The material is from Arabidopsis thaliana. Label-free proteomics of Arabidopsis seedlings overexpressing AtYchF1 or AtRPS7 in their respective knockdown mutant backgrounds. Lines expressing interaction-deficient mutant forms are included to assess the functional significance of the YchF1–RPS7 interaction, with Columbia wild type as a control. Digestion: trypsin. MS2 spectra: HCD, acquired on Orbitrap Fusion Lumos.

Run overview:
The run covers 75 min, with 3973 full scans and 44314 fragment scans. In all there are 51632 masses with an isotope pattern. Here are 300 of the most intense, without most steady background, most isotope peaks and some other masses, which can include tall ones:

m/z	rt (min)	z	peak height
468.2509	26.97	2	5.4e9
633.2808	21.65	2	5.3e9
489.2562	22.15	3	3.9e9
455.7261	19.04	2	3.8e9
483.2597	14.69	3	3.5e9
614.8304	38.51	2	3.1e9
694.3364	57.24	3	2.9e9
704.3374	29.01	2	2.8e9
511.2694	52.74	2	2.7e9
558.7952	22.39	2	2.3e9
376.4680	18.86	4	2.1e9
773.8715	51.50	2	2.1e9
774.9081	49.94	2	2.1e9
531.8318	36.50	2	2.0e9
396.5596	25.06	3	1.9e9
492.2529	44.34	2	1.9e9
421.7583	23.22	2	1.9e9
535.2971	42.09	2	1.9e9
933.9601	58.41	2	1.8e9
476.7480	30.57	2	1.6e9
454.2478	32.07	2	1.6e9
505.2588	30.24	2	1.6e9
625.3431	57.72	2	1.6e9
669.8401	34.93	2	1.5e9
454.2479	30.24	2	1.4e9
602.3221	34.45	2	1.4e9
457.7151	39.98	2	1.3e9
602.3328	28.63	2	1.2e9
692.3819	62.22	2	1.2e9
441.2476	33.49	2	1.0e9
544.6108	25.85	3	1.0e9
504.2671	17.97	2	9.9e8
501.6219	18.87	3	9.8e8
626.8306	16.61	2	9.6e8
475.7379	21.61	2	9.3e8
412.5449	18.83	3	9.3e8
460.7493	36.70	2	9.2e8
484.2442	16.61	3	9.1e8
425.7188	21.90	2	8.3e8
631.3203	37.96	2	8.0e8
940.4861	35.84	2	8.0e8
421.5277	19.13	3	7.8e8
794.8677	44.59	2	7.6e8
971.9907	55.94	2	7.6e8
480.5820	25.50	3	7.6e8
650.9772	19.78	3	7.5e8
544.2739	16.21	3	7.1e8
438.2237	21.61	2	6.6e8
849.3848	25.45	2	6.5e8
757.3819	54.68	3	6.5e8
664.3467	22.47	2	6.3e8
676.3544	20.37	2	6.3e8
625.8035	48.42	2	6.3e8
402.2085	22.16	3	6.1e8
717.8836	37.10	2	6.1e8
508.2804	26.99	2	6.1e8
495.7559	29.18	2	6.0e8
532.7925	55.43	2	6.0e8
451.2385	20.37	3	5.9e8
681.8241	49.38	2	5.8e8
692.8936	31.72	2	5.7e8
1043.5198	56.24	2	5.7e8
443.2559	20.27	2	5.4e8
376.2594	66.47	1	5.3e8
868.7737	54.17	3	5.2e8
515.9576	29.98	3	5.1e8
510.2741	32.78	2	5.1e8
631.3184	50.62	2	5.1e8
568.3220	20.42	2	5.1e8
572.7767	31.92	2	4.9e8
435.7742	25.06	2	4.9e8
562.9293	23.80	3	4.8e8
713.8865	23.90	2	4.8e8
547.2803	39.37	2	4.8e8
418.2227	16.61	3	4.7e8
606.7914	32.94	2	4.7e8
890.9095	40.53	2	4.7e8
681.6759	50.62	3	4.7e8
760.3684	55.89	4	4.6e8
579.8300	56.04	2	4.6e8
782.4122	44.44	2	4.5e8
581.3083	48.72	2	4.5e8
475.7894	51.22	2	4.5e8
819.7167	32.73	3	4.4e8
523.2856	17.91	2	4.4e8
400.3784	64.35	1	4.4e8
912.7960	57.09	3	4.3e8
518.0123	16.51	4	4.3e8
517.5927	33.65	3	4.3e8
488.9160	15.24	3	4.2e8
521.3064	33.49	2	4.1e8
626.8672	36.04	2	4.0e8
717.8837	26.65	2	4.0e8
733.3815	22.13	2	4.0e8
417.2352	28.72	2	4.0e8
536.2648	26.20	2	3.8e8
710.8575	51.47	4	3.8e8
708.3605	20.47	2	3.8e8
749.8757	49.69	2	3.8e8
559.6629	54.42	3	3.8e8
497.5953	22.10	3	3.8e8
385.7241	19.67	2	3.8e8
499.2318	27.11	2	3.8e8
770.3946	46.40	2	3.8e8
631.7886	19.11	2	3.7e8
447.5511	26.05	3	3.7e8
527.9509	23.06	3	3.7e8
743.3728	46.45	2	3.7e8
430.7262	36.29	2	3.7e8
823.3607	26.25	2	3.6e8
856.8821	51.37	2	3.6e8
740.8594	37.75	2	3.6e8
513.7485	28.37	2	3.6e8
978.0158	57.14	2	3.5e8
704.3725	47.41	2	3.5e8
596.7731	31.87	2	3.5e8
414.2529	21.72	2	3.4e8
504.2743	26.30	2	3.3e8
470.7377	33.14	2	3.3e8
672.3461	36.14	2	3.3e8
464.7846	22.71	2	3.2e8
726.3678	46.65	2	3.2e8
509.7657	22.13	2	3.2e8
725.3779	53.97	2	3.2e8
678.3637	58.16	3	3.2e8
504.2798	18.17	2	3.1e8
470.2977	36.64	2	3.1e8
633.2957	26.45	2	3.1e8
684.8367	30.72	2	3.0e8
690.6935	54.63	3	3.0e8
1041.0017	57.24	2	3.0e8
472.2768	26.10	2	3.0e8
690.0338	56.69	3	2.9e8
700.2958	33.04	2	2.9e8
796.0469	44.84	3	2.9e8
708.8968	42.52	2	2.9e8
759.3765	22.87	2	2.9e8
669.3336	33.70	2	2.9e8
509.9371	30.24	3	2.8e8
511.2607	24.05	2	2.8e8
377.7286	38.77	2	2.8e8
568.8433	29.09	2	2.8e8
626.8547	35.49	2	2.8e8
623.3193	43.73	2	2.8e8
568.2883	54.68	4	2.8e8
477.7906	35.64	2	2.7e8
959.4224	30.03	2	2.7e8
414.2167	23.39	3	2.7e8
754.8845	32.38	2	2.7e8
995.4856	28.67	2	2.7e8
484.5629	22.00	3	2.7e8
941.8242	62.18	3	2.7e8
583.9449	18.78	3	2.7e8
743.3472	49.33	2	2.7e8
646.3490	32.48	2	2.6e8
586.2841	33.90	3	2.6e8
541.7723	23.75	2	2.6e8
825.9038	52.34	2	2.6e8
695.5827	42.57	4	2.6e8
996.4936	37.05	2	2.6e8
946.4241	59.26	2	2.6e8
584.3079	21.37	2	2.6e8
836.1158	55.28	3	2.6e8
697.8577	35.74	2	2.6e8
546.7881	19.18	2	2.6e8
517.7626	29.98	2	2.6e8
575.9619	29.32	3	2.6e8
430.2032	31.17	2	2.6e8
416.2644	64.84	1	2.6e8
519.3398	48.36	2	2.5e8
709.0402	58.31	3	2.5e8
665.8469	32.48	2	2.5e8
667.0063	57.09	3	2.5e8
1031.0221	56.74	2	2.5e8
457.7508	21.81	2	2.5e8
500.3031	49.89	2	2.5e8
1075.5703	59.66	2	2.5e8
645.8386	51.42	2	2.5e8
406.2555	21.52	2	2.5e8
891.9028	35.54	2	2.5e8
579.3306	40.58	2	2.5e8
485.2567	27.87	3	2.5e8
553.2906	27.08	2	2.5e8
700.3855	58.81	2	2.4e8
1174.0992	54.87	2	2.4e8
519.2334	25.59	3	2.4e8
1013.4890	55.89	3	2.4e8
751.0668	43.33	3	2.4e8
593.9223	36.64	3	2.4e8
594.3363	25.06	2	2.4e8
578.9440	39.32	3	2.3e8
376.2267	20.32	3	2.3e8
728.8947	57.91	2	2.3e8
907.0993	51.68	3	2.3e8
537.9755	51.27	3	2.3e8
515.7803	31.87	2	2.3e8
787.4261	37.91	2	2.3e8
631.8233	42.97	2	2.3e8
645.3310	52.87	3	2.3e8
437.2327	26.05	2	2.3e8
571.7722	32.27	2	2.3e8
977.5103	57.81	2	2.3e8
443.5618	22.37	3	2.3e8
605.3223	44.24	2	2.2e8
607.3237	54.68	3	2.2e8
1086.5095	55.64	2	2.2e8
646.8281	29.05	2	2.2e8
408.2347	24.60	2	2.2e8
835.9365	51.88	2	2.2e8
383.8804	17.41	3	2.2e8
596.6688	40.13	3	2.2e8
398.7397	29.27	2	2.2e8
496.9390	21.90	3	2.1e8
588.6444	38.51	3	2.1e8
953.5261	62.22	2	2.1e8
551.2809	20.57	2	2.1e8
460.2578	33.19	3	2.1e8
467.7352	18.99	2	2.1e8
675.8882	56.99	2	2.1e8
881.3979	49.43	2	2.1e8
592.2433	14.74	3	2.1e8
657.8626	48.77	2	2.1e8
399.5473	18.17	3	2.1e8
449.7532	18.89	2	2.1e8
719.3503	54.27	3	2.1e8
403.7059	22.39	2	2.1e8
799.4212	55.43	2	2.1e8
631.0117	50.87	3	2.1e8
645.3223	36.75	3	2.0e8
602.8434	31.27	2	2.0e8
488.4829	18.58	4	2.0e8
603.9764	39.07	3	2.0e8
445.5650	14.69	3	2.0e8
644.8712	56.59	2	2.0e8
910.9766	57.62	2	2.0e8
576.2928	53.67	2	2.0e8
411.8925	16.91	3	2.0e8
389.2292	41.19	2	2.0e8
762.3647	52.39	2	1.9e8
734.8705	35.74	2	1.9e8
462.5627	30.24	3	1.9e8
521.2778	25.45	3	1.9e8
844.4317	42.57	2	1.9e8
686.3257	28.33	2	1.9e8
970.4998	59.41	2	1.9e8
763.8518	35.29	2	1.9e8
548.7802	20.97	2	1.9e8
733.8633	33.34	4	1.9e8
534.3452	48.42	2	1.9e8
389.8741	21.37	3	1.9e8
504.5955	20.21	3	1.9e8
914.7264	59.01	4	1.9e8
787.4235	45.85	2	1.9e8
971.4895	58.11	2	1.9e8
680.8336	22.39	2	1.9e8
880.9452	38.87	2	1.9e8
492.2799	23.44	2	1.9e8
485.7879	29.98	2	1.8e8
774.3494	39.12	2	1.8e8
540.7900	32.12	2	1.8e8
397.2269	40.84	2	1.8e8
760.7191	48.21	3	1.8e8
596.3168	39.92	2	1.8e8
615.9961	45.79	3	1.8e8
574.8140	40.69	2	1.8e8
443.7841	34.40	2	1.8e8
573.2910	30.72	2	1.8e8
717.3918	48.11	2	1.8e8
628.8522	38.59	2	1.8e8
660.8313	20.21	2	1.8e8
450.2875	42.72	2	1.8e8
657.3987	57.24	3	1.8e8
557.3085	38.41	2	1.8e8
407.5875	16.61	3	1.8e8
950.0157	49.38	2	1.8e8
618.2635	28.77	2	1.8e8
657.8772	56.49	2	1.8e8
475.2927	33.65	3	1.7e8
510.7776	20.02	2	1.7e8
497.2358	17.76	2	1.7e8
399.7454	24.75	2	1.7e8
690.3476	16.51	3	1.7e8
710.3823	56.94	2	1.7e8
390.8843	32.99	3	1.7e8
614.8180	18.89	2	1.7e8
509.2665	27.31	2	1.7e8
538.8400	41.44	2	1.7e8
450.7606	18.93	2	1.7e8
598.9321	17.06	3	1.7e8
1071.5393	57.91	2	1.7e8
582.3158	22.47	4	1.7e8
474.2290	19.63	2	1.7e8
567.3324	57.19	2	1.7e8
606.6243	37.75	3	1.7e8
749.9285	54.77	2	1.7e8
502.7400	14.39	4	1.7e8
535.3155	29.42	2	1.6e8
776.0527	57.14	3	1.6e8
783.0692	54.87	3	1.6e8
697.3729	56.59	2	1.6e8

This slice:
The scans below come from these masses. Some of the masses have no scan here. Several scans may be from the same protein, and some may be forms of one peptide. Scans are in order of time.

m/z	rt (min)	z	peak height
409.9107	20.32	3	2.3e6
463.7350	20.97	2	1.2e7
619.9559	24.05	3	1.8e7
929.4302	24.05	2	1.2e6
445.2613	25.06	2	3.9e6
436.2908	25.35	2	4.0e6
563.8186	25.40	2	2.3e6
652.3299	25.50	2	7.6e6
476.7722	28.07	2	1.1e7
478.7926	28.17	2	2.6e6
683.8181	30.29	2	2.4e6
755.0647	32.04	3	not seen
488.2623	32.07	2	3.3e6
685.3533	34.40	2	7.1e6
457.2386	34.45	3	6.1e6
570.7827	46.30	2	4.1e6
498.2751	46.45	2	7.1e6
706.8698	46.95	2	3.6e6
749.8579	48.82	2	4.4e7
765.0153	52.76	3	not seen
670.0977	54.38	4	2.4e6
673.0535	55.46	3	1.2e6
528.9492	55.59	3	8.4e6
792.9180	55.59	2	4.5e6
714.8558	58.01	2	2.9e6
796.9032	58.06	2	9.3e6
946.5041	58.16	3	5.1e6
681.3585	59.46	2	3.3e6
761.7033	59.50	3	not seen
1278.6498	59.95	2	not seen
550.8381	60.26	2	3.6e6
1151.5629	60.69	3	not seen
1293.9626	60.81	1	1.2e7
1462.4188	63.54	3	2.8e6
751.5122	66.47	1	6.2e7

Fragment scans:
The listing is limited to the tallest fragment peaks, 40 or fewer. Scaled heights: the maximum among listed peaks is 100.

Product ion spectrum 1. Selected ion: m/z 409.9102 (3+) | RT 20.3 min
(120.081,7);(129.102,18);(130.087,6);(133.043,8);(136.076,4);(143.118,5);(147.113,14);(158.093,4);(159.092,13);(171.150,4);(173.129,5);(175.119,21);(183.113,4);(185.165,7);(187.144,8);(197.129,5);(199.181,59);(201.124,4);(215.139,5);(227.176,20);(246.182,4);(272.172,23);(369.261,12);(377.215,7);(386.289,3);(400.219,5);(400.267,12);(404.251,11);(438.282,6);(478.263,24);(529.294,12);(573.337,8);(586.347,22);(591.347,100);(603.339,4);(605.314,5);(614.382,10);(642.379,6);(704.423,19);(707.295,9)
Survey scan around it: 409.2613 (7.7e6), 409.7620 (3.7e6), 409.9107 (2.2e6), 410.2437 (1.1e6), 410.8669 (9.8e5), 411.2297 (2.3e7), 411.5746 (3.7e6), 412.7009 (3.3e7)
Peak identities: 175.119 -> y1 +R, 272.172 -> y2 +P, 400.267 -> y3 +K, 586.347 -> y4 +W, 369.261 -> b3 +RVI, 529.294 -> b4 +C[Carbamidomethyl], 642.379 -> b5 +I, 158.093 -> y1-17, 478.263 -> y7-17^2, 120.081 -> b2-17^2, 614.382 -> a5, 133.043 -> imm C(cam), 159.092 -> imm W
Possible sequences:
1. RVIC[Carbamidomethyl]IWKPR | 0.99

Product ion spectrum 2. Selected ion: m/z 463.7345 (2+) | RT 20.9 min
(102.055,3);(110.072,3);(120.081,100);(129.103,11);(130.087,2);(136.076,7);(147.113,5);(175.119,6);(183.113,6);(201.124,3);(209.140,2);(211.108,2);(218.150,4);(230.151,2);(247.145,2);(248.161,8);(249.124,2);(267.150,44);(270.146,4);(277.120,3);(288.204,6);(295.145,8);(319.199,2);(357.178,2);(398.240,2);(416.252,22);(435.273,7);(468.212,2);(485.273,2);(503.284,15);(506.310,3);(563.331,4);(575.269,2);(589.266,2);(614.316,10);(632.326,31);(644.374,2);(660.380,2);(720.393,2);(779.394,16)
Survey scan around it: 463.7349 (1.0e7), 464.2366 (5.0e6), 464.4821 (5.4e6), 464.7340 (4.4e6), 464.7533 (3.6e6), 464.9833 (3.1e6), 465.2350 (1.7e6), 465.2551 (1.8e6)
Peak identities: 147.113 -> y1 +K, 248.161 -> y2 +T, 319.199 -> y3 +A, 416.252 -> y4 +P, 503.284 -> y5 +S, 632.326 -> y6 +E, 779.394 -> y7 +F, 295.145 -> b2 +FF, 129.103 -> y1-18, 130.087 -> y1-17, 230.151 -> y2-18, 398.240 -> y4-18, 485.273 -> y5-18, 614.316 -> y6-18, 267.150 -> a2, 249.124 -> internal-FE-28, 270.146 -> internal-PAT, 277.120 -> internal-FE, 357.178 -> internal-SPAT, 102.055 -> imm E, 120.081 -> imm F
Possible sequences:
1. FFESPATK | 0.99

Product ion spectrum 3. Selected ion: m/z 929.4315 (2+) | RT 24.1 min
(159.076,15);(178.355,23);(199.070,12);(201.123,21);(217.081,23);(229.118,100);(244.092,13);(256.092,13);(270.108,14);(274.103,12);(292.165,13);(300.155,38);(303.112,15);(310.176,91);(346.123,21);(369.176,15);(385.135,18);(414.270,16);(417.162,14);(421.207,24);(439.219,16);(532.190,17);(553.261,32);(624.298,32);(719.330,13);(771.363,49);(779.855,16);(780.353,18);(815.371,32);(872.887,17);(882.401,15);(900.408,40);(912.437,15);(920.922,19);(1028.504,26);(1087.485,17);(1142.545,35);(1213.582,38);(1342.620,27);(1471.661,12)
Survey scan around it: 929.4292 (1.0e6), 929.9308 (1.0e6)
Peak identities: 310.176 -> y2 +YK, 439.219 -> y3 +E, 553.261 -> y4 +N, 624.298 -> y5 +A, 771.363 -> y6 +F, 900.408 -> y7 +E, 1028.504 -> y8 +K, 1142.545 -> y9 +N, 1213.582 -> y10 +A, 1342.620 -> y11 +E, 1471.661 -> y12 +E, 779.855 -> y13^2 +S, 815.371 -> y14^2 +A, 872.887 -> y15^2 +D, 229.118 -> b2 +ID, 300.155 -> b3 +A, 1087.485 -> b10, 292.165 -> y2-18, 421.207 -> y3-18, 882.401 -> y7-18, 369.176 -> b4-18, 201.123 -> a2, 920.922 -> precursor-17^2, 159.076 -> internal-AS, 199.070 -> internal-SE-18, 217.081 -> internal-SE, 244.092 -> internal-NE, 256.092 -> internal-DAS-18, 274.103 -> internal-DAS, 346.123 -> internal-SEE, 417.162 -> internal-ASEE, 780.353 -> y13^2 13C
Possible sequences:
1. IDASEEANKEFANEYK | 0.99

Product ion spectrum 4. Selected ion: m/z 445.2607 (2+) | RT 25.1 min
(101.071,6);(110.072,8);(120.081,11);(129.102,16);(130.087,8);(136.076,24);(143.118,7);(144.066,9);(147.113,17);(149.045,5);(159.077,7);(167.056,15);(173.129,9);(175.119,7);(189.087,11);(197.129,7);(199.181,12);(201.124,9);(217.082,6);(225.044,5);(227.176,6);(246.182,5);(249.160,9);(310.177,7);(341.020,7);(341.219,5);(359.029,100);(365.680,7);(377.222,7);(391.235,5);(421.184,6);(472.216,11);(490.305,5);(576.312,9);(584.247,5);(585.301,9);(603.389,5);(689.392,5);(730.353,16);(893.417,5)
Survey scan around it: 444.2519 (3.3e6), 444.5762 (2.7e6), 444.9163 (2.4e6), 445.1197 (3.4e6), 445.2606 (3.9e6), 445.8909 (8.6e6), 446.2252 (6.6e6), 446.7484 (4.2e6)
Peak identities: 147.113 -> y1 +K, 246.182 -> y2 +V, 377.222 -> y3 +M, 490.305 -> y4 +I, 603.389 -> y5 +L, 159.077 -> b2 +TG, 129.102 -> y1-18, 130.087 -> y1-17, 101.071 -> imm Q
Possible sequences:
1. TGQLIMVK | 0.90

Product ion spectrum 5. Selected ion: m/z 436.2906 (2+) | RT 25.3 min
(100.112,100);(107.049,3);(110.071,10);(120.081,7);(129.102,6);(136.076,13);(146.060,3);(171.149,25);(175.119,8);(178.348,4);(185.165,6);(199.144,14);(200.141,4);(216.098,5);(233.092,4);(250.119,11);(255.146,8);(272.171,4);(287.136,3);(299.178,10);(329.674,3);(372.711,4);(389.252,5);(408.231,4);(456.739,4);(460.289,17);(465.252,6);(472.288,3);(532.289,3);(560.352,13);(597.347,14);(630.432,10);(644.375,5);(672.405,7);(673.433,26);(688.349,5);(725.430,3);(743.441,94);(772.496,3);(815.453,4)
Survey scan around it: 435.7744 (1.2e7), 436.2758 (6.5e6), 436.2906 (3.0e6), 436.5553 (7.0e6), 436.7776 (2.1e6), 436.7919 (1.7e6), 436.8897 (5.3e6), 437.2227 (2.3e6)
Peak identities: 175.119 -> y1 +R, 560.352 -> y4 +TK[Carbamyl]L, 673.433 -> y5 +I, 199.144 -> b2 +VV, 171.149 -> a2
Possible sequences:
1. VVITK[Carbamyl]LR | 0.85

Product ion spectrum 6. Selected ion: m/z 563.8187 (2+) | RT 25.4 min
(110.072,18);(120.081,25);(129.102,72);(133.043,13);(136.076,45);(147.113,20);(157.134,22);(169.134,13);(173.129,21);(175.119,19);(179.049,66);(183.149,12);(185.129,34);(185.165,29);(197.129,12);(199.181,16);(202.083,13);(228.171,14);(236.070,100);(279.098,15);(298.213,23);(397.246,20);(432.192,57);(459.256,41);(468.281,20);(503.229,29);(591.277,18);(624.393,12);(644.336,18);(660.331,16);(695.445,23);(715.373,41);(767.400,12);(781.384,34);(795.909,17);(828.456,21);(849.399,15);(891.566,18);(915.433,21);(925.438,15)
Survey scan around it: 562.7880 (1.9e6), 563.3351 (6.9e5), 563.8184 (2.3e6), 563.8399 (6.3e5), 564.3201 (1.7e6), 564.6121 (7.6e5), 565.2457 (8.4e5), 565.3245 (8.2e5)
Peak identities: 179.049 -> y1 +C[Carbamidomethyl], 236.070 -> y2 +G, 432.192 -> y4 +PV, 503.229 -> y5 +A, 228.171 -> b2 +VK, 695.445 -> b7, 891.566 -> b9 +PV, 397.246 -> internal-PTVV, 468.281 -> internal-PTVVA, 133.043 -> imm C(cam)
Possible sequences:
1. VKPTVVAPVGC[Carbamidomethyl] | 0.99

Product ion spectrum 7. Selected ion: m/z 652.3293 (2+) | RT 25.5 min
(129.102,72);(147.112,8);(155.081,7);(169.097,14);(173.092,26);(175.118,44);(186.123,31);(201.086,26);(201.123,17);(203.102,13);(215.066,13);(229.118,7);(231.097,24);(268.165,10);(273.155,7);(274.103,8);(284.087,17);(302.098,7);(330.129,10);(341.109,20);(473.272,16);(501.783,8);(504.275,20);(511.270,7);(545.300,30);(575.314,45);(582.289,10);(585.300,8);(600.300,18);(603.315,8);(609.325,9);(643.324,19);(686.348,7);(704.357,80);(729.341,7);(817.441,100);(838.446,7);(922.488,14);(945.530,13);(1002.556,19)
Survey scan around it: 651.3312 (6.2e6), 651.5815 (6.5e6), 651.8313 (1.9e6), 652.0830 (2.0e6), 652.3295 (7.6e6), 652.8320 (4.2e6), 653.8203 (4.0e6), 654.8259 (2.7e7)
Peak identities: 175.118 -> y1 +R, 504.275 -> y4 +TID, 575.314 -> y5 +A, 704.357 -> y6 +E, 817.441 -> y7 +L, 945.530 -> y8 +K, 473.272 -> y8^2, 1002.556 -> y9 +G, 501.783 -> y9^2, 545.300 -> y10^2 +S, 215.066 -> b2 +[Acetyl]-GD, 302.098 -> b3 +S, 600.300 -> b6 +GKL, 729.341 -> b7 +E, 686.348 -> y6-18, 284.087 -> b3-18, 341.109 -> b4-18, 582.289 -> b6-18, 274.103 -> a3, 643.324 -> precursor-18^2, 155.081 -> internal-AT-18, 173.092 -> internal-AT, 186.123 -> internal-GK, 201.086 -> internal-EA, 201.123 -> internal-ID-28, 229.118 -> internal-ID, 273.155 -> internal-SGK
Possible sequences:
1. [Acetyl]-GDSGKLEATIDR | 0.99

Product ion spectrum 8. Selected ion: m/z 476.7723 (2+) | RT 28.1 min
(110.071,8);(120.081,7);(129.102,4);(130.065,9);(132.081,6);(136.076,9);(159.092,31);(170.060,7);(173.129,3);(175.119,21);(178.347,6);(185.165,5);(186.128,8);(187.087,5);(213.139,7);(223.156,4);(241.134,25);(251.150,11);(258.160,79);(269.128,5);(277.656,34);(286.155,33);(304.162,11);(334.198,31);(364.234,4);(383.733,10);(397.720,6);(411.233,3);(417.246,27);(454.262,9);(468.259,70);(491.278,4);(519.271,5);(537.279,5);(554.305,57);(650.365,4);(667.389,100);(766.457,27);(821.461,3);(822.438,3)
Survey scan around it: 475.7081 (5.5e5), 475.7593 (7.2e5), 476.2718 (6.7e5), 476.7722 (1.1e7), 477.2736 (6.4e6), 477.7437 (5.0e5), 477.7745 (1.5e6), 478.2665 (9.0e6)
Peak identities: 175.119 -> y1 +R, 304.162 -> y2 +E, 417.246 -> y3 +I, 554.305 -> y4 +H, 277.656 -> y4^2, 667.389 -> y5 +I, 334.198 -> y5^2, 766.457 -> y6 +V, 383.733 -> y6^2, 286.155 -> b2 +WV, 537.279 -> y4-17, 650.365 -> y5-17, 258.160 -> a2, 468.259 -> precursor-17^2, 223.156 -> internal-IH-28, 251.150 -> internal-IH, 364.234 -> internal-IHI, 110.071 -> imm H, 159.092 -> imm W
Possible sequences:
1. WVIHIER | 0.99

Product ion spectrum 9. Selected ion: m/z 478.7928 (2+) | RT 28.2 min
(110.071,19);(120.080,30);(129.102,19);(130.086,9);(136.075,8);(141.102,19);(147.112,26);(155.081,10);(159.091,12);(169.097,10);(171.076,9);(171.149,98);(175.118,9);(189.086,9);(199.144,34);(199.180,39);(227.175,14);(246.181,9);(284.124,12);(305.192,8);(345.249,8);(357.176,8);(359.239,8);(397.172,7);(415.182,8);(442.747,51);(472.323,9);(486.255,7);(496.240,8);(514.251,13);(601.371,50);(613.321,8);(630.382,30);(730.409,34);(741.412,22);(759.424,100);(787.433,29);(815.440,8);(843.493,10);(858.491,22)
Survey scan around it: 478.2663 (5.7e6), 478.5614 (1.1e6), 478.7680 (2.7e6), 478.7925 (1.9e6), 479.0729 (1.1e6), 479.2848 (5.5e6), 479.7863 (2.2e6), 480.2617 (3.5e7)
Peak identities: 147.112 -> y1 +K, 246.181 -> y2 +V, 730.409 -> y6, 843.493 -> y7 +I, 227.175 -> b2 +II, 129.102 -> y1-18, 130.086 -> y1-17, 199.180 -> a2
Possible sequences:
1. IINEQLVK | 0.70

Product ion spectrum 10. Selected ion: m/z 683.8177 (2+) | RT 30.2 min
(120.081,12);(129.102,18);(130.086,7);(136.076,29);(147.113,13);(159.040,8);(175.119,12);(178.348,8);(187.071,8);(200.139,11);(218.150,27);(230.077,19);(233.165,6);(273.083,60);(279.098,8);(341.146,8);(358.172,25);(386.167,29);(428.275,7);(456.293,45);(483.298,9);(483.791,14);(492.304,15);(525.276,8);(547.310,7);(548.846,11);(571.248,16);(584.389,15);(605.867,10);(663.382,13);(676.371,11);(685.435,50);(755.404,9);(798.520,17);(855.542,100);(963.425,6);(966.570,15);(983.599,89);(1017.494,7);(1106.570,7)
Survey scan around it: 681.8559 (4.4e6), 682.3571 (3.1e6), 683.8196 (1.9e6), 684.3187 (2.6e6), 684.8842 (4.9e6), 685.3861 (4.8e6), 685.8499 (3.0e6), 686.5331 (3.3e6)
Peak identities: 147.113 -> y1 +K, 218.150 -> y2 +A, 547.310 -> y5 +TLD, 755.404 -> y7 +AH, 1017.494 -> y9 +DF, 187.071 -> b2 +AD, 129.102 -> y1-18, 130.086 -> y1-17, 200.139 -> y2-18, 120.081 -> imm F, 136.076 -> imm Y
Possible sequences:
1. ADYDFAHTLDAK | 0.90

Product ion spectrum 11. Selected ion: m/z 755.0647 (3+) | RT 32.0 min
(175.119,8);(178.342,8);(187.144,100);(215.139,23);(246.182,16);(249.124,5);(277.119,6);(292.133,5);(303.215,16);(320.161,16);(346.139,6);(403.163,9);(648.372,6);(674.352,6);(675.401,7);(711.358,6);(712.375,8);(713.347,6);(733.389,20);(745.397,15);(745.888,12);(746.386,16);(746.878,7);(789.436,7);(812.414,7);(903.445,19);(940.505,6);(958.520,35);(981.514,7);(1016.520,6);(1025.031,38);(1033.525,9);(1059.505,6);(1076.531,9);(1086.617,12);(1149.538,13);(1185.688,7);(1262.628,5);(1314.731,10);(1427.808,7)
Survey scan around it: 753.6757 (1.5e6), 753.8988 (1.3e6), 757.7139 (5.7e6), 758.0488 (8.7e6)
Peak identities: 246.182 -> y2 +VK, 675.401 -> y6, 958.520 -> y9 +PAD, 1086.617 -> y10 +K, 1185.688 -> y11 +V, 1314.731 -> y12 +E, 1427.808 -> y13 +I, 981.514 -> y18^2, 1025.031 -> y19^2 +S, 215.139 -> b2 +TL, 940.505 -> y9-18, 1016.520 -> y19-17^2, 187.144 -> a2, 249.124 -> internal-FE-28, 277.119 -> internal-FE, 346.139 -> internal-SGSN
Possible sequences:
1. TLSGSNFEIEVKPADKVSDVK | 0.90

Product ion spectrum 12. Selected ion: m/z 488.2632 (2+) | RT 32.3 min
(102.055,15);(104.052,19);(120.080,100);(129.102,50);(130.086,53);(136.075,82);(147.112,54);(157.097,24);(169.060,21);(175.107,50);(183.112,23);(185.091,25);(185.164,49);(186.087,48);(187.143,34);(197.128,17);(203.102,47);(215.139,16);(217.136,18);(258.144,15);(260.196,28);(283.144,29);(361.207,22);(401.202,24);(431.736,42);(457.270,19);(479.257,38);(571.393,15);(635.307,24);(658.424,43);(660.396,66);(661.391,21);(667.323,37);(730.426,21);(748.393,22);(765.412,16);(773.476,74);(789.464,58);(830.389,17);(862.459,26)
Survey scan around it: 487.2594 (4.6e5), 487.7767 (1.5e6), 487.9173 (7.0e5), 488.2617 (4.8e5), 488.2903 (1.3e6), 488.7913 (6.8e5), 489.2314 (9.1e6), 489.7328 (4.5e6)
Peak identities: 147.112 -> y1 +K, 635.307 -> y5, 748.393 -> y6 +L, 129.102 -> y1-18, 130.086 -> y1-17, 258.144 -> y2-18, 479.257 -> precursor-18^2, 102.055 -> imm E, 104.052 -> imm M
Possible sequences:
1. QVLDMIEK | 0.90

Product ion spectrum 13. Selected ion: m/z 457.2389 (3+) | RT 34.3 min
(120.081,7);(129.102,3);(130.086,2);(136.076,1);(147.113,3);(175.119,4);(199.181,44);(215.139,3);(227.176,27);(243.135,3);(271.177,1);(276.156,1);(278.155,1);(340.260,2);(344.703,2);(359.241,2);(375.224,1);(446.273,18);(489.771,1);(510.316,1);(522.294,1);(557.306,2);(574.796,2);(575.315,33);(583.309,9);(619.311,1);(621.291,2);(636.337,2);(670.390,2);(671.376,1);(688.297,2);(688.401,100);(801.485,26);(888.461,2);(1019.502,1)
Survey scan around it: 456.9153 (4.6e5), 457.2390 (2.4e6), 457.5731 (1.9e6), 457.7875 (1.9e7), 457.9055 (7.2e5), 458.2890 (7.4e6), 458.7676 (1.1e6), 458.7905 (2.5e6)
Peak identities: 147.113 -> y1 +K, 276.156 -> y2 +E, 375.224 -> y3 +V, 522.294 -> y4 +F, 636.337 -> y5 +N, 621.291 -> b5, 129.102 -> y1-18, 130.086 -> y1-17, 619.311 -> y5-17, 120.081 -> imm F
Possible sequences:
1. TKEDFINFVEK | 0.90

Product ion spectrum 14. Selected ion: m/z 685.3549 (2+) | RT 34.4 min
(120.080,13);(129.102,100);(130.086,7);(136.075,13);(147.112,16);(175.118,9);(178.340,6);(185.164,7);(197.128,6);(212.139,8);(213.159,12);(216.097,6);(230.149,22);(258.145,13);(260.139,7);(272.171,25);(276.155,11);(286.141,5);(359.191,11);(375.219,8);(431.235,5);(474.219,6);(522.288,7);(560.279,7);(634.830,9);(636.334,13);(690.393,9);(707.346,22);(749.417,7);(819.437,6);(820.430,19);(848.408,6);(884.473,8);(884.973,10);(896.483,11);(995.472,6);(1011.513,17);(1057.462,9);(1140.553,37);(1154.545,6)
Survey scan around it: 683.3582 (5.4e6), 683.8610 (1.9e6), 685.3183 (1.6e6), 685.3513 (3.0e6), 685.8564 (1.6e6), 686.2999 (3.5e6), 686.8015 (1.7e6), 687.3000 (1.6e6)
Same neutral mass as scan 13, in a different charge state and at about the same time. The peaks in common include that scan's y1, y2, y3, y4 and y5.
Peak identities: 147.112 -> y1 +K, 276.155 -> y2 +E, 375.219 -> y3 +V, 522.288 -> y4 +F, 636.334 -> y5 +N, 749.417 -> y6 +I, 896.483 -> y7 +F, 1011.513 -> y8 +D, 1140.553 -> y9 +E, 634.830 -> y10^2 +K, 230.149 -> b2 +TK, 359.191 -> b3 +E, 474.219 -> b4 +D, 848.408 -> b7 +FIN, 995.472 -> b8 +F, 129.102 -> y1-18, 130.086 -> y1-17, 258.145 -> y2-18, 212.139 -> b2-18, 120.080 -> imm F
Possible sequences:
1. TKEDFINFVEK | 0.99
Likely also present: QLENYKNETILFEQQR (3+), giving 175.118 -> y1, 431.235 -> y3, 560.279 -> y4, 707.346 -> y5, 820.430 -> y6

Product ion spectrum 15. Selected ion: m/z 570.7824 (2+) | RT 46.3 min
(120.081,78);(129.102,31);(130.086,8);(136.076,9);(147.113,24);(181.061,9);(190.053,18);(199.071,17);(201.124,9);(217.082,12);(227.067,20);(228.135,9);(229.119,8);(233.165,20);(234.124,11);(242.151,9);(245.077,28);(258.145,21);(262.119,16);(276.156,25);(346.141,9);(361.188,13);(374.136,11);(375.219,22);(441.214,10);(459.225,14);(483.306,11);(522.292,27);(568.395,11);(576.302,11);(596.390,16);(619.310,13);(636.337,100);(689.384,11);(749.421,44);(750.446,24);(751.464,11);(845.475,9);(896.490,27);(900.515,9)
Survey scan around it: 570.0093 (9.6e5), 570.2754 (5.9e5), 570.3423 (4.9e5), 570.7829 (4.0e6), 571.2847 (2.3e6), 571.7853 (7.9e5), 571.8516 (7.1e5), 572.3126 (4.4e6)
Compared with scan 13, the neutral mass is about 229.14 Da lighter. Shared peaks include scan 13's y1, y2, y4 and y5.
Peak identities: 147.113 -> y1 +K, 276.156 -> y2 +E, 522.292 -> y4 +FV, 636.337 -> y5 +N, 749.421 -> y6 +I, 896.490 -> y7 +F, 245.077 -> b2 +ED, 129.102 -> y1-18, 130.086 -> y1-17, 258.145 -> y2-18, 619.310 -> y5-17, 227.067 -> b2-18, 374.136 -> b3-18, 217.082 -> a2, 201.124 -> internal-VE-28, 228.135 -> internal-IN, 229.119 -> internal-VE, 234.124 -> internal-NF-28, 262.119 -> internal-NF, 361.188 -> internal-NFV, 120.081 -> imm F
Possible sequences:
1. EDFINFVEK | 0.99

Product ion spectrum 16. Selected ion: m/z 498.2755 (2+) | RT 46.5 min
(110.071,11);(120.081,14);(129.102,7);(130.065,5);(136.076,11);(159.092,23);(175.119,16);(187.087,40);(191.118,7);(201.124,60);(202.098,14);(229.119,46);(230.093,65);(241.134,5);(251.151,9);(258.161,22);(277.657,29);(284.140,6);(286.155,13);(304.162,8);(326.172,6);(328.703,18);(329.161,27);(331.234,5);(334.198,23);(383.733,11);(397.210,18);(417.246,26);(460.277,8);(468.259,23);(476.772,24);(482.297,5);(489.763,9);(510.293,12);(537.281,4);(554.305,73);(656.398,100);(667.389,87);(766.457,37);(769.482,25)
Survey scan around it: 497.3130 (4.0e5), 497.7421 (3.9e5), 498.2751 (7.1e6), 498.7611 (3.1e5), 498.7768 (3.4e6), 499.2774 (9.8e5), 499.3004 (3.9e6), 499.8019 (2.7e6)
Compared with scan 8, this peptide measures about 43.01 Da heavier. Shared peaks include that scan's y2, y3, y4, y4^2, y5, y5^2, y6 and y6^2. Shifted by that mass: that scan's b2 to 329.161.
Peak identities: 175.119 -> y1 +R, 304.162 -> y2 +E, 417.246 -> y3 +I, 554.305 -> y4 +H, 277.657 -> y4^2, 667.389 -> y5 +I, 334.198 -> y5^2, 766.457 -> y6 +V, 383.733 -> y6^2, 230.093 -> b1 +[Carbamyl]-W, 329.161 -> b2 +V, 537.281 -> y4-17, 202.098 -> a1, 489.763 -> precursor-17^2, 251.151 -> internal-IH, 110.071 -> imm H, 159.092 -> imm W
Possible sequences:
1. [Carbamyl]-WVIHIER | 0.90

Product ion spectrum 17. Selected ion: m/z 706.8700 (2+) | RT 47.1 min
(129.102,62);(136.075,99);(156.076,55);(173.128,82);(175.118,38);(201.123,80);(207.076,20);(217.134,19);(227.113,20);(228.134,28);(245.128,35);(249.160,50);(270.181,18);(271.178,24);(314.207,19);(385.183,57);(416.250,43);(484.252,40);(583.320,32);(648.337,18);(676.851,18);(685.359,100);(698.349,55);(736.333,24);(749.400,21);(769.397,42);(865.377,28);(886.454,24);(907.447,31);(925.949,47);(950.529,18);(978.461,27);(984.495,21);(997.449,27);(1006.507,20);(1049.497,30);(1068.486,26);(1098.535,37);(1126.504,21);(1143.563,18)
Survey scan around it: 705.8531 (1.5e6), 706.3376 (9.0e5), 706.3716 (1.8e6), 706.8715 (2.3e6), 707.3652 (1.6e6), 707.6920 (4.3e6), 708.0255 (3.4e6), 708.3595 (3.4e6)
Peak identities: 175.118 -> y1 +R, 749.400 -> y6, 886.454 -> y7 +H, 1143.563 -> y9 +QE, 270.181 -> b2 +[Carbamyl]-LI, 978.461 -> b8, 271.178 -> y2-17, 129.102 -> a1, 698.349 -> precursor-17^2
Possible sequences:
1. [Carbamyl]-LIQEHQADFLR | 0.35

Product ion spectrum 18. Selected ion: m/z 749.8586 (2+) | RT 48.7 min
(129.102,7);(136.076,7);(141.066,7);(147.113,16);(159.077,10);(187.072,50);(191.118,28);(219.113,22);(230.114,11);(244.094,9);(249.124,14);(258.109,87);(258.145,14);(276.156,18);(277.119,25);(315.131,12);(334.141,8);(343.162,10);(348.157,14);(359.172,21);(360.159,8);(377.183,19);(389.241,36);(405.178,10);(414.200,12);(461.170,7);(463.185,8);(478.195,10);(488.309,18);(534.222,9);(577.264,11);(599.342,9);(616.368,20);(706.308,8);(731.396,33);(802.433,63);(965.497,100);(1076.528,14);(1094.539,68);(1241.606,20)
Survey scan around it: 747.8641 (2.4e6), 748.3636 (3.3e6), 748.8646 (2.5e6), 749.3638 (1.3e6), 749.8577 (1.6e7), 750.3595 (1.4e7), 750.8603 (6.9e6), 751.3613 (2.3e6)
Peak identities: 147.113 -> y1 +K, 276.156 -> y2 +E, 389.241 -> y3 +L, 488.309 -> y4 +V, 616.368 -> y5 +Q, 731.396 -> y6 +D, 802.433 -> y7 +A, 965.497 -> y8 +Y, 1094.539 -> y9 +E, 1241.606 -> y10 +F, 187.072 -> b2 +AD, 258.109 -> b3 +A, 405.178 -> b4 +F, 534.222 -> b5 +E, 129.102 -> y1-18, 258.145 -> y2-18, 599.342 -> y5-17, 1076.528 -> y9-18, 159.077 -> a2, 230.114 -> a3, 377.183 -> a4, 191.118 -> internal-AF-28, 219.113 -> internal-AF, 244.094 -> internal-DQ, 249.124 -> internal-FE-28, 277.119 -> internal-FE, 315.131 -> internal-ADQ, 334.141 -> internal-DAF, 343.162 -> internal-DQV, 348.157 -> internal-AFE, 414.200 -> internal-ADQV, 463.185 -> internal-DAFE, 478.195 -> internal-YADQ, 136.076 -> imm Y
Possible sequences:
1. ADAFEYADQVLEK | 0.99

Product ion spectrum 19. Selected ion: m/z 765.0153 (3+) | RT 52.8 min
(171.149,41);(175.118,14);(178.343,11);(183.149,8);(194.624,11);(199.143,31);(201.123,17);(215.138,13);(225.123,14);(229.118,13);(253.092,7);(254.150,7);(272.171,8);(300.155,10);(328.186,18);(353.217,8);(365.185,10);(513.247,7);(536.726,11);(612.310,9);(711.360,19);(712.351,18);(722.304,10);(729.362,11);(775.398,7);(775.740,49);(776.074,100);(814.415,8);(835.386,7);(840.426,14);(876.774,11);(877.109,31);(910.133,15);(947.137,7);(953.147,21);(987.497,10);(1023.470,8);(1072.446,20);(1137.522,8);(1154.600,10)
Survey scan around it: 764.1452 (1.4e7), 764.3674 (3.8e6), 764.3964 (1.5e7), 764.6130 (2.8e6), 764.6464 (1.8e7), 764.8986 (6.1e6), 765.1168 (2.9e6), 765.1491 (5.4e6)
Peak identities: 1072.446 -> y8, 536.726 -> y8^2, 253.092 -> b2 +HD, 513.247 -> b4 +FI, 612.310 -> b5 +V, 840.426 -> b7 +VE, 987.497 -> b8 +F
Possible sequences:
1. HDFIVVEFYAPWC[Carbamidomethyl]GHC[Carbamidomethyl]QK | 0.90
Likely also present: ELGVPIVM[Oxidation]HDYLTGGFTANTSLSHYC[Carbamidomethyl]R (4+), giving 175.118 -> y1, 300.155 -> b3, 722.304 -> y5, 835.386 -> y6, 1023.470 -> y8

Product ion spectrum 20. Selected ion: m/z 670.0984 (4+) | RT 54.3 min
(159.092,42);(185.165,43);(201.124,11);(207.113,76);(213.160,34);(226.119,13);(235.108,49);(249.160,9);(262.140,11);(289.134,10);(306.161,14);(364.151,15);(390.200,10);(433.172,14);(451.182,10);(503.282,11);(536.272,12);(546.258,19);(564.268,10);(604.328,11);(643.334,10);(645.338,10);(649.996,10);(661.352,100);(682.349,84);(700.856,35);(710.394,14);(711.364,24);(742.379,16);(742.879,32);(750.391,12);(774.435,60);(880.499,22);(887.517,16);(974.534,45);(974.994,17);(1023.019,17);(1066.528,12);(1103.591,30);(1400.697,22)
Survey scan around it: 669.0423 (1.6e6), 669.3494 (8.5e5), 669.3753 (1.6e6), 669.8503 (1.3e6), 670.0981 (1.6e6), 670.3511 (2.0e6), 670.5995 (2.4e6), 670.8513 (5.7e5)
Peak identities: 710.394 -> y7, 880.499 -> y9 +GL, 1400.697 -> y14, 700.856 -> y14^2, 750.391 -> y15^2 +V, 649.996 -> y19^3, 1023.019 -> y20^2 +P, 682.349 -> y20^3, 1066.528 -> y21^2 +S, 711.364 -> y21^3, 213.160 -> b2 +VL, 185.165 -> a2, 645.338 -> internal-PPDVHV, 159.092 -> imm W
Possible sequences:
1. VLWFSPPDVHVPNDGHGLGNGPLPR | 0.90
Likely also present: SFESLLGTLQDK (2+), giving 235.108 -> b2, 262.140 -> y2, 364.151 -> b3, 390.200 -> y3, 451.182 -> b4, 503.282 -> y4, 564.268 -> b5, 604.328 -> y5, 661.352 -> y6, 774.435 -> y7, 887.517 -> y8, 1103.591 -> y10

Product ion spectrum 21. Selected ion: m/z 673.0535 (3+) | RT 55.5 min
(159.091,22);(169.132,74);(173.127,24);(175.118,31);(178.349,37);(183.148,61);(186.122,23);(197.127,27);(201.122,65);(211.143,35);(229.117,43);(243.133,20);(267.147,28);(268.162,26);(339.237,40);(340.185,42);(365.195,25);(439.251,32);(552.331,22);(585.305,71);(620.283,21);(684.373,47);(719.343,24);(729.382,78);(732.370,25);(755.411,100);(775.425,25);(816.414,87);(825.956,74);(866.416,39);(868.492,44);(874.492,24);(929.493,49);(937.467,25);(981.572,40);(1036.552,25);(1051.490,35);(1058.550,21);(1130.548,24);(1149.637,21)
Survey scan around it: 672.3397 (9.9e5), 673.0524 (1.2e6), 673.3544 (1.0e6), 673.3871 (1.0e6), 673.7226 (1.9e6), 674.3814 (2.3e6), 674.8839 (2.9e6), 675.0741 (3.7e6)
Peak identities: 175.118 -> y1 +R, 585.305 -> y5, 684.373 -> y6 +V, 755.411 -> y7 +A, 868.492 -> y8 +I, 981.572 -> y9 +L, 825.956 -> y16^2, 268.162 -> b3 +LGP, 1036.552 -> b11, 1149.637 -> b12 +L
Possible sequences:
1. LGPVPVGETSVLIAVSSVHR | 0.90

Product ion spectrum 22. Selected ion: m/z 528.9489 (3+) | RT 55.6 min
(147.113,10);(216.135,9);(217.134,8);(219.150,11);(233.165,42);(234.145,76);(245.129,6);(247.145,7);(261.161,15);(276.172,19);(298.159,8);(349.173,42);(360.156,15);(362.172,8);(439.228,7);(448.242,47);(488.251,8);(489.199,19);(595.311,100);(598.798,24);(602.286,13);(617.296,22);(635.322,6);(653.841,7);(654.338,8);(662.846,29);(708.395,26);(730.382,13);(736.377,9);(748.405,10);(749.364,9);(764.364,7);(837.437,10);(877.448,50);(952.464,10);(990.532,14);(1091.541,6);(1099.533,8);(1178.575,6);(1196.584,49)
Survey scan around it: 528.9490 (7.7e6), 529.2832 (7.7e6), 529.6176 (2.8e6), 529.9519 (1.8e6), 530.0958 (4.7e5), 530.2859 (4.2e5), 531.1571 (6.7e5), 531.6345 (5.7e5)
Peak identities: 147.113 -> y1 +K, 234.145 -> y2 +S, 349.173 -> y3 +D, 448.242 -> y4 +V, 595.311 -> y5 +F, 298.159 -> y5^2, 708.395 -> y6 +L, 837.437 -> y7 +E, 952.464 -> y8 +D, 1099.533 -> y9 +F, 1196.584 -> y10 +P, 598.798 -> y10^2, 662.846 -> y11^2 +K, 736.377 -> y12^2 +F, 261.161 -> b2 +LF, 748.405 -> b6, 877.448 -> b7 +E, 439.228 -> b7^2, 990.532 -> b8 +L, 216.135 -> y2-18, 1178.575 -> y10-18, 653.841 -> y11-18^2, 654.338 -> y11-17^2, 233.165 -> a2, 217.134 -> internal-PF-28, 219.150 -> internal-FV-28, 245.129 -> internal-PF, 247.145 -> internal-FV, 276.172 -> internal-FK, 360.156 -> internal-PFD, 362.172 -> internal-FVD, 488.251 -> internal-KPFD, 489.199 -> internal-PFDE, 602.286 -> internal-PFDEL
Possible sequences:
1. LFKPFDELFVDSK | 0.99

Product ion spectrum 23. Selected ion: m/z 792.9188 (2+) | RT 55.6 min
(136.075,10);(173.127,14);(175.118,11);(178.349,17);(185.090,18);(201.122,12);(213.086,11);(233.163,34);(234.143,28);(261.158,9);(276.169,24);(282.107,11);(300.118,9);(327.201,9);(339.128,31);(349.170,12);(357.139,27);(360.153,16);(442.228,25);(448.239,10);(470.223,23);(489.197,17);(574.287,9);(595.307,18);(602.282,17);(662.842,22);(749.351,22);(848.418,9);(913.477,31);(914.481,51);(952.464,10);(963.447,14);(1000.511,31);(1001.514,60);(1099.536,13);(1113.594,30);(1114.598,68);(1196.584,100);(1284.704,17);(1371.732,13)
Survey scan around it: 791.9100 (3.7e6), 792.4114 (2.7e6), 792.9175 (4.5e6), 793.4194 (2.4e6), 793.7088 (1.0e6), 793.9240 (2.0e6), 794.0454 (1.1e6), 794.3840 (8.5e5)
Same neutral mass as scan 22, at another charge and at about the same time. Shared peaks include scan 22's y2, y3, y4, y5, y8, y9, y10 and y11^2.
Peak identities: 234.143 -> y2 +SK, 349.170 -> y3 +D, 448.239 -> y4 +V, 595.307 -> y5 +F, 952.464 -> y8 +DEL, 1099.536 -> y9 +F, 1196.584 -> y10 +P, 662.842 -> y11^2 +K, 261.158 -> b2 +LF, 233.163 -> a2, 360.153 -> internal-PFD, 489.197 -> internal-PFDE, 602.282 -> internal-PFDEL, 749.351 -> internal-PFDELF
Possible sequences:
1. LFKPFDELFVDSK | 0.99
Likely also present: DPSGILSPYTYTLR (2+), giving 175.118 -> y1, 213.086 -> b2, 300.118 -> b3, 357.139 -> b4, 470.223 -> b5, 913.477 -> y7, 1000.511 -> y8, 1113.594 -> y9

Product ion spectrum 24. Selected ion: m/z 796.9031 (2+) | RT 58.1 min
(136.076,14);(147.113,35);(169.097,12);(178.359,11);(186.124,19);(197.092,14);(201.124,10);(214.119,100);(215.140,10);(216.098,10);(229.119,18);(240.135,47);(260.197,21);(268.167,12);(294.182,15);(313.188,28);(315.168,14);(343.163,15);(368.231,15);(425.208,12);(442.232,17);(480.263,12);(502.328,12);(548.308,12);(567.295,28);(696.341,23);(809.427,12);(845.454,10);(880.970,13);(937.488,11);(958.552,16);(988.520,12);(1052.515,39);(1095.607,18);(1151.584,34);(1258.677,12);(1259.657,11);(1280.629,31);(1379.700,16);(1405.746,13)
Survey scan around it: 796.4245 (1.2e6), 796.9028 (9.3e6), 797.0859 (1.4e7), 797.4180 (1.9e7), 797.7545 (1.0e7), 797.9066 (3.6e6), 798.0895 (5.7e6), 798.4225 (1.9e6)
Peak identities: 147.113 -> y1 +K, 294.182 -> y2 +F, 480.263 -> y3 +W, 567.295 -> y4 +S, 696.341 -> y5 +E, 809.427 -> y6 +I, 937.488 -> y7 +Q, 1052.515 -> y8 +D, 1151.584 -> y9 +V, 1280.629 -> y10 +E, 1379.700 -> y11 +V, 214.119 -> b2 +VN, 313.188 -> b3 +V, 442.232 -> b4 +E, 197.092 -> b2-17, 425.208 -> b4-17, 186.124 -> a2, 201.124 -> internal-VE-28, 229.119 -> internal-VE, 343.163 -> internal-NVE
Possible sequences:
1. VNVEVDQIESWFK | 0.99
Likely also present: EKGVSQAGVQFYHDLIDELIK (3+), giving 260.197 -> y2, 315.168 -> b3, 502.328 -> y4, 958.552 -> y8, 1095.607 -> y9, 1258.677 -> y10, 1405.746 -> y11

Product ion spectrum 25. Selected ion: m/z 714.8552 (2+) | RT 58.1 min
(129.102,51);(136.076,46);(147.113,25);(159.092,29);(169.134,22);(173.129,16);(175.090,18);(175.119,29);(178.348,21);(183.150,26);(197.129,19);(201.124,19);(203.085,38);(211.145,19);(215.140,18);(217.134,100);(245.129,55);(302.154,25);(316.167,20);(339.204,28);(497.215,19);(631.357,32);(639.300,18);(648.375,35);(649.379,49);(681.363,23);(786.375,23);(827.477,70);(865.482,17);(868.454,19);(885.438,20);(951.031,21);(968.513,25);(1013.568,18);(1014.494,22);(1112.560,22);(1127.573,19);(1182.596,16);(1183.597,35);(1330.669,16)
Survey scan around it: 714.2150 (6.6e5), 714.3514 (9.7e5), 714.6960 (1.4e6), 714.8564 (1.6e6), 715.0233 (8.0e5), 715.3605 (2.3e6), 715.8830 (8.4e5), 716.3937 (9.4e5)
Peak identities: 147.113 -> y1 +K, 639.300 -> y5, 786.375 -> y6 +F, 885.438 -> y7 +V, 1014.494 -> y8 +E, 1127.573 -> y9 +L, 203.085 -> b2 +AM, 302.154 -> b3 +V, 129.102 -> y1-18, 175.090 -> a2
Possible sequences:
1. AMVLEVFFAC[Carbamidomethyl]NK | 0.99

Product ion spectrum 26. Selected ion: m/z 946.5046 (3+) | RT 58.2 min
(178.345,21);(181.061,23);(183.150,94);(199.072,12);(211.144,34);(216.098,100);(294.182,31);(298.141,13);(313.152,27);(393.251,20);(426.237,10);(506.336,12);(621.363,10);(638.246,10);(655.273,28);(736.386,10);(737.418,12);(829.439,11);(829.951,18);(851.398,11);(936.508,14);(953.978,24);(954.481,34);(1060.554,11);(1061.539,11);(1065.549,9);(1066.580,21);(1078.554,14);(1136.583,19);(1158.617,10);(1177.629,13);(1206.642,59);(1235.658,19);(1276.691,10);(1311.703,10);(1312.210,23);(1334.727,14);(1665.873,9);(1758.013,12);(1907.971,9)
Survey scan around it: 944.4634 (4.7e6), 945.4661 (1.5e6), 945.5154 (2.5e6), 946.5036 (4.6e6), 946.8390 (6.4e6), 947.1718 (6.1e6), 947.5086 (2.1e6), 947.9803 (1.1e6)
Peak identities: 294.182 -> y2 +FK, 393.251 -> y3 +V, 506.336 -> y4 +I, 621.363 -> y5 +D, 736.386 -> y6 +D, 936.508 -> y8 +SL, 1065.549 -> y9 +E, 1136.583 -> y10 +A, 1235.658 -> y11 +V, 1334.727 -> y12 +V, 1758.013 -> y16, 1206.642 -> y22^2, 1311.703 -> y24^2 +PI, 216.098 -> b2 +SQ, 313.152 -> b3 +P, 426.237 -> b4 +I, 199.072 -> b2-17, 183.150 -> internal-PI-28, 211.144 -> internal-PI, 298.141 -> internal-PAE, 655.273 -> internal-PAENNE, 1312.210 -> y24^2 13C
Possible sequences:
1. SQPIPAENNEPVKVVVAESLDDIVFK | 0.99

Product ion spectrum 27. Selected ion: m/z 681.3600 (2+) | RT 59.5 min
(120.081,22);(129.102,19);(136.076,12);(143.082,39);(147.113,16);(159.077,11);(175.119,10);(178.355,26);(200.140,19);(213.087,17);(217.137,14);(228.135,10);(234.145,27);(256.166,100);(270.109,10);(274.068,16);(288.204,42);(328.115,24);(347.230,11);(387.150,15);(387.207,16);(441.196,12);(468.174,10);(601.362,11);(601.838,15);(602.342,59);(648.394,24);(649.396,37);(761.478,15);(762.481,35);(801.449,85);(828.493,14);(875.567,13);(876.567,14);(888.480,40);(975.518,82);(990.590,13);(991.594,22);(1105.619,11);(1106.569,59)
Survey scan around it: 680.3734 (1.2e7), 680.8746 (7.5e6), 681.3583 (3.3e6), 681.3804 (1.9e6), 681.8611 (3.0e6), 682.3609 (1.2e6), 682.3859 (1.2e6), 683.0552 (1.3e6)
Peak identities: 175.119 -> y1 +R, 288.204 -> y2 +L, 801.449 -> y7, 888.480 -> y8 +S, 975.518 -> y9 +S, 143.082 -> b1 +[Carbamyl]-V, 256.166 -> b2 +I, 387.207 -> b3 +M
Possible sequences:
1. [Carbamyl]-VIMSSPLSTDLR | 0.85

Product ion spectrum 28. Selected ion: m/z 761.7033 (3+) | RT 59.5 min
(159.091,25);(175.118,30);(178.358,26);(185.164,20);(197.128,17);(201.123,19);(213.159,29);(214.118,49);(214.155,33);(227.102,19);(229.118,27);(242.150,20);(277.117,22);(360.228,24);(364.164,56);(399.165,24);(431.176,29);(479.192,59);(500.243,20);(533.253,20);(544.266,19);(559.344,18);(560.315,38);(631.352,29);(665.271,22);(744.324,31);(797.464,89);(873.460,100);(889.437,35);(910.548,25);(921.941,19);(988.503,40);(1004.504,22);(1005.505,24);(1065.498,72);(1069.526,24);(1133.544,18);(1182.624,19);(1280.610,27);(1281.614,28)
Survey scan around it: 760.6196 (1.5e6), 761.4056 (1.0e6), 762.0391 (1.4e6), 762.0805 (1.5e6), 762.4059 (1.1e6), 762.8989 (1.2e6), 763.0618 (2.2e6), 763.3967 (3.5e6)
Peak identities: 214.118 -> b2 +VN, 1281.614 -> b11-18, 159.091 -> imm W
Possible sequences:
1. VNVEVDQIESWFKDFQDGK | 0.60

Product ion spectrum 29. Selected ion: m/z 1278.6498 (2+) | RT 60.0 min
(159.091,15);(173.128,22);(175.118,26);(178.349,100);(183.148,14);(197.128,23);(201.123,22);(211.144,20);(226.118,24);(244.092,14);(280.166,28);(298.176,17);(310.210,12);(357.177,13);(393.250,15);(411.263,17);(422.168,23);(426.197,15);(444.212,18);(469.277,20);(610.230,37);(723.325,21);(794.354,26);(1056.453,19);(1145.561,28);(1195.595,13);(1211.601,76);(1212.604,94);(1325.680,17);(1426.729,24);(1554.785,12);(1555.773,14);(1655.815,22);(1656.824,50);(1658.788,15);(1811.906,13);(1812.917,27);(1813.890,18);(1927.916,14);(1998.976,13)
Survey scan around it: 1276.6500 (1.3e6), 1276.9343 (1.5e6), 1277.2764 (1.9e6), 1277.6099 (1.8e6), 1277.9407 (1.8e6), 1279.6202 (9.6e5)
Peak identities: 175.118 -> y1 +R, 1212.604 -> y10, 1325.680 -> y11 +I, 1426.729 -> y12 +T, 1555.773 -> y13 +E, 1656.824 -> y14 +T, 1812.917 -> y16 +GV, 1927.916 -> y17 +D, 1998.976 -> y18 +A, 211.144 -> b2 +LP, 310.210 -> b3 +V, 411.263 -> b4 +T, 393.250 -> b4-18, 183.148 -> a2, 244.092 -> internal-ADG, 280.166 -> internal-PVT-18, 298.176 -> internal-PVT
Possible sequences:
1. LPVTFADGVTETIPASYIEFTQ[Deamidated]R | 0.85

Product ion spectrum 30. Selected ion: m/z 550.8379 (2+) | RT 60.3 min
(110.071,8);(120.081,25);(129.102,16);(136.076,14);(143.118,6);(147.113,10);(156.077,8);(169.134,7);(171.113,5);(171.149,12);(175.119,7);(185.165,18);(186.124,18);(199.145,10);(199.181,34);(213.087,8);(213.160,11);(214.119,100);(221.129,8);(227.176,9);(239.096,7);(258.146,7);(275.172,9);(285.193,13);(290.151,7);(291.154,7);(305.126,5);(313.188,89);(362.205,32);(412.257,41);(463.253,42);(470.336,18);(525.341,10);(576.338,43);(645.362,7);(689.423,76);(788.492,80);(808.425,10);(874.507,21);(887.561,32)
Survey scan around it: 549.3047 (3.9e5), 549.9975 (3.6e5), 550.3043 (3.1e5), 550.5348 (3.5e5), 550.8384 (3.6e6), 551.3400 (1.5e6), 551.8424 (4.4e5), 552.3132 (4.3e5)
Peak identities: 147.113 -> y1 +K, 275.172 -> y2 +Q, 362.205 -> y3 +S, 463.253 -> y4 +T, 576.338 -> y5 +I, 689.423 -> y6 +L, 788.492 -> y7 +V, 887.561 -> y8 +V, 214.119 -> b2 +[Carbamyl]-GI, 313.188 -> b3 +V, 412.257 -> b4 +V, 525.341 -> b5 +L, 129.102 -> y1-18, 258.146 -> y2-17, 186.124 -> a2, 285.193 -> a3, 171.149 -> internal-VV-28, 185.165 -> internal-IV-28, 199.145 -> internal-VV, 199.181 -> internal-LI-28, 213.160 -> internal-IV, 227.176 -> internal-LI
Possible sequences:
1. [Carbamyl]-GIVVLITSQK | 0.90

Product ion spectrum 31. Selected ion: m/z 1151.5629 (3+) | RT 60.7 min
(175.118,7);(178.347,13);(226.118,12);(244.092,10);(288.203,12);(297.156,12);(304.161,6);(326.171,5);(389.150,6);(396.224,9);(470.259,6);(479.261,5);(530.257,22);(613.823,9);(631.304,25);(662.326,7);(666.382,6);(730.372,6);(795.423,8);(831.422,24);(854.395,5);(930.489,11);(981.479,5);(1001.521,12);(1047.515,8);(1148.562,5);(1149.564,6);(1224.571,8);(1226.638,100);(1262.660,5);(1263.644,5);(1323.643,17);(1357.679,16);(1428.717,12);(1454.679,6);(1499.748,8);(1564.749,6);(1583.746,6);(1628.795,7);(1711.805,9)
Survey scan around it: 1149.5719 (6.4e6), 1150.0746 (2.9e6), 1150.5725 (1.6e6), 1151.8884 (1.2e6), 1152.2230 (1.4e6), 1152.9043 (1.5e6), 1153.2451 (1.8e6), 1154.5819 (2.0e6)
Peak identities: 175.118 -> y1 +R, 304.161 -> y2 +E, 530.257 -> y4 +PE, 631.304 -> y5 +T, 730.372 -> y6 +V, 831.422 -> y7 +T, 930.489 -> y8 +V, 1001.521 -> y9 +A, 1226.638 -> y11 +PQ, 613.823 -> y11^2, 1357.679 -> y12 +M, 1428.717 -> y13 +A, 1499.748 -> y14 +A, 1628.795 -> y15 +E, 470.259 -> b4, 666.382 -> b6 +PV, 795.423 -> b7 +E, 981.479 -> b9 +GE, 1224.571 -> b11 +EN, 1323.643 -> b12 +V, 1454.679 -> b13 +M, 226.118 -> internal-PQ, 244.092 -> internal-NE, 297.156 -> internal-PQA, 326.171 -> internal-EPV, 389.150 -> internal-MEQ, 396.224 -> internal-PQAV
Possible sequences:
1. LINEPVEGEENVMEQLEAAMPQAVTVTPEER | 0.99

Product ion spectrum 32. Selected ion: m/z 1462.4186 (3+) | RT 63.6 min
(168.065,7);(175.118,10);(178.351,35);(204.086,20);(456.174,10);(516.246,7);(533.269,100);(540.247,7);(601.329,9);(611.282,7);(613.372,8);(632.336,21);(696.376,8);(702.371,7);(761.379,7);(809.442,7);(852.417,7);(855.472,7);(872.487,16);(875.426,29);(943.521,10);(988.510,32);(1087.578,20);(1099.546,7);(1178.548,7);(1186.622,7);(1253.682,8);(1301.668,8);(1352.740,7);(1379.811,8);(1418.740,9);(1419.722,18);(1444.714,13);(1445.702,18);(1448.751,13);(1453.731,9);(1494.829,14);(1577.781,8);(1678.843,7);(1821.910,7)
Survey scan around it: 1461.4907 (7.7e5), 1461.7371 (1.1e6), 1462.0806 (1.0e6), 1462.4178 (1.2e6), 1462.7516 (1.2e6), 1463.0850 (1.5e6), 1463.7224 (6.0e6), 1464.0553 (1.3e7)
Peak identities: 601.329 -> y5, 702.371 -> y6 +T, 943.521 -> y8 +IQ, 1379.811 -> y12, 1099.546 -> b11-18
Possible sequences:
1. DQSLAFLVGDAESSQGAFQYFGLEESQVPLIIIQTPDNKK with an M+2 precursor | 0.50

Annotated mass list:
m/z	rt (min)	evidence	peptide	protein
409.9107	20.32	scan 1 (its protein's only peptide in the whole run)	RVIC[Carbamidomethyl]IWKPR	Phosphatidylinositol-specific phospholipase C X domain-containing protein (A0A5S9XZE9) (rests on one peptide)
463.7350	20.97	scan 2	FFESPATK	PDIL1-2
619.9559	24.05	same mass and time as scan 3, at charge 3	IDASEEANKEFANEYK	PDIL1-2
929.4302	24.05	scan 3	IDASEEANKEFANEYK	PDIL1-2
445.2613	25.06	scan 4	TGQLIMVK	HMGA
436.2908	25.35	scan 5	VVITK[Carbamyl]LR	RPL26A
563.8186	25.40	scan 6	VKPTVVAPVGC[Carbamidomethyl]	HMGA
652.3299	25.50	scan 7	[Acetyl]-GDSGKLEATIDR	RPN5A
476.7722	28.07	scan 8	WVIHIER	RPL26A (or a close relative)
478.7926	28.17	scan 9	IINEQLVK (uncertain)	-
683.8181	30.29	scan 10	ADYDFAHTLDAK	PDIL1-2
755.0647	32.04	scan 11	TLSGSNFEIEVKPADKVSDVK	RAD23D
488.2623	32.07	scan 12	QVLDMIEK	PUR5
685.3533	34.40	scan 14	TKEDFINFVEK	PDIL1-2
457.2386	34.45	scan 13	TKEDFINFVEK	PDIL1-2
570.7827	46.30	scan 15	EDFINFVEK	PDIL1-2
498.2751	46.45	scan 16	[Carbamyl]-WVIHIER	RPL26A (or a close relative)
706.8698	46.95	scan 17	[Carbamyl]-LIQEHQADFLR (only a guess)	RAD23D, if the peptide is right
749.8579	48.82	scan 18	ADAFEYADQVLEK	At1g54780
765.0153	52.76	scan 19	HDFIVVEFYAPWC[Carbamidomethyl]GHC[Carbamidomethyl]QK	PDIL1-2
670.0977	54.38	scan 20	VLWFSPPDVHVPNDGHGLGNGPLPR	2-oxoadipate dioxygenase/decarboxylase (A0A7G2DTF4)
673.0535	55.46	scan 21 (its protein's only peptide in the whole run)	LGPVPVGETSVLIAVSSVHR	MOCS2 (rests on one peptide)
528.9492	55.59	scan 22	LFKPFDELFVDSK	PDIL1-2
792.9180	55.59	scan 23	LFKPFDELFVDSK	PDIL1-2
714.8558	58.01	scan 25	AMVLEVFFAC[Carbamidomethyl]NK	RAD23D
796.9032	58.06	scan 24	VNVEVDQIESWFK	PDIL1-2
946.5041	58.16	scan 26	SQPIPAENNEPVKVVVAESLDDIVFK	PDIL1-2
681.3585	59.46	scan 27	[Carbamyl]-VIMSSPLSTDLR	RPL26A
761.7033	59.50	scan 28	VNVEVDQIESWFKDFQDGK (uncertain)	PDIL1-2, if the peptide is right
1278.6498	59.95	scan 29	LPVTFADGVTETIPASYIEFTQ[Deamidated]R	2-oxoadipate dioxygenase/decarboxylase (A0A7G2DTF4)
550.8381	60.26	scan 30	[Carbamyl]-GIVVLITSQK	At1g54780
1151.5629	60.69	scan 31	LINEPVEGEENVMEQLEAAMPQAVTVTPEER	RAD23D
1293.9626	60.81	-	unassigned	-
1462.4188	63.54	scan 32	DQSLAFLVGDAESSQGAFQYFGLEESQVPLIIIQTPDNKK with an M+2 precursor (uncertain)	PDIL1-2, if the peptide is right
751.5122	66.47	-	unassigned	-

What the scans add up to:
- Scans 2, 3, 10, 13, 14, 15, 19, 22, 23, 24 and 26: 9 peptides of Protein disulfide isomerase-like 1-2 (PDIL1-2, Q9SRG3). These scans cover residues 46-63, 87-102, 187-198, 213-225, 260-267, 338-350, 363-388 and 467-477 of its 508 residues. Scans 28 and 32 may belong here too.
- Scans 4 and 6: 2 peptides of HMG-Y-related protein A (HMGA, Q43386). These scans cover residues 77-84 and 194-204 of its 204 residues.
- Scans 5, 8, 16 and 27: 3 peptides of Large ribosomal subunit protein uL24z (RPL26A, P51414). These scans cover residues 28-39, 77-83 and 103-109 of its 146 residues. 1 of the peptides could also come from a close relative.
- Scans 11, 25 and 31: 3 peptides of Ubiquitin receptor RAD23d (RAD23D, Q84L30). These scans cover residues 7-27, 304-334 and 348-359 of its 378 residues. Scan 17 may belong here too.
- Scans 18 and 30: 2 peptides of UPF0603 protein At1g54780, chloroplastic (At1g54780, Q9ZVL6). These scans cover residues 142-154 and 166-175 of its 285 residues.
- Scans 20 and 29: 2 peptides of 2-oxoadipate dioxygenase/decarboxylase (AT9943_LOCUS2270, A0A7G2DTF4). These scans cover residues 409-433 and 559-581 of its 622 residues.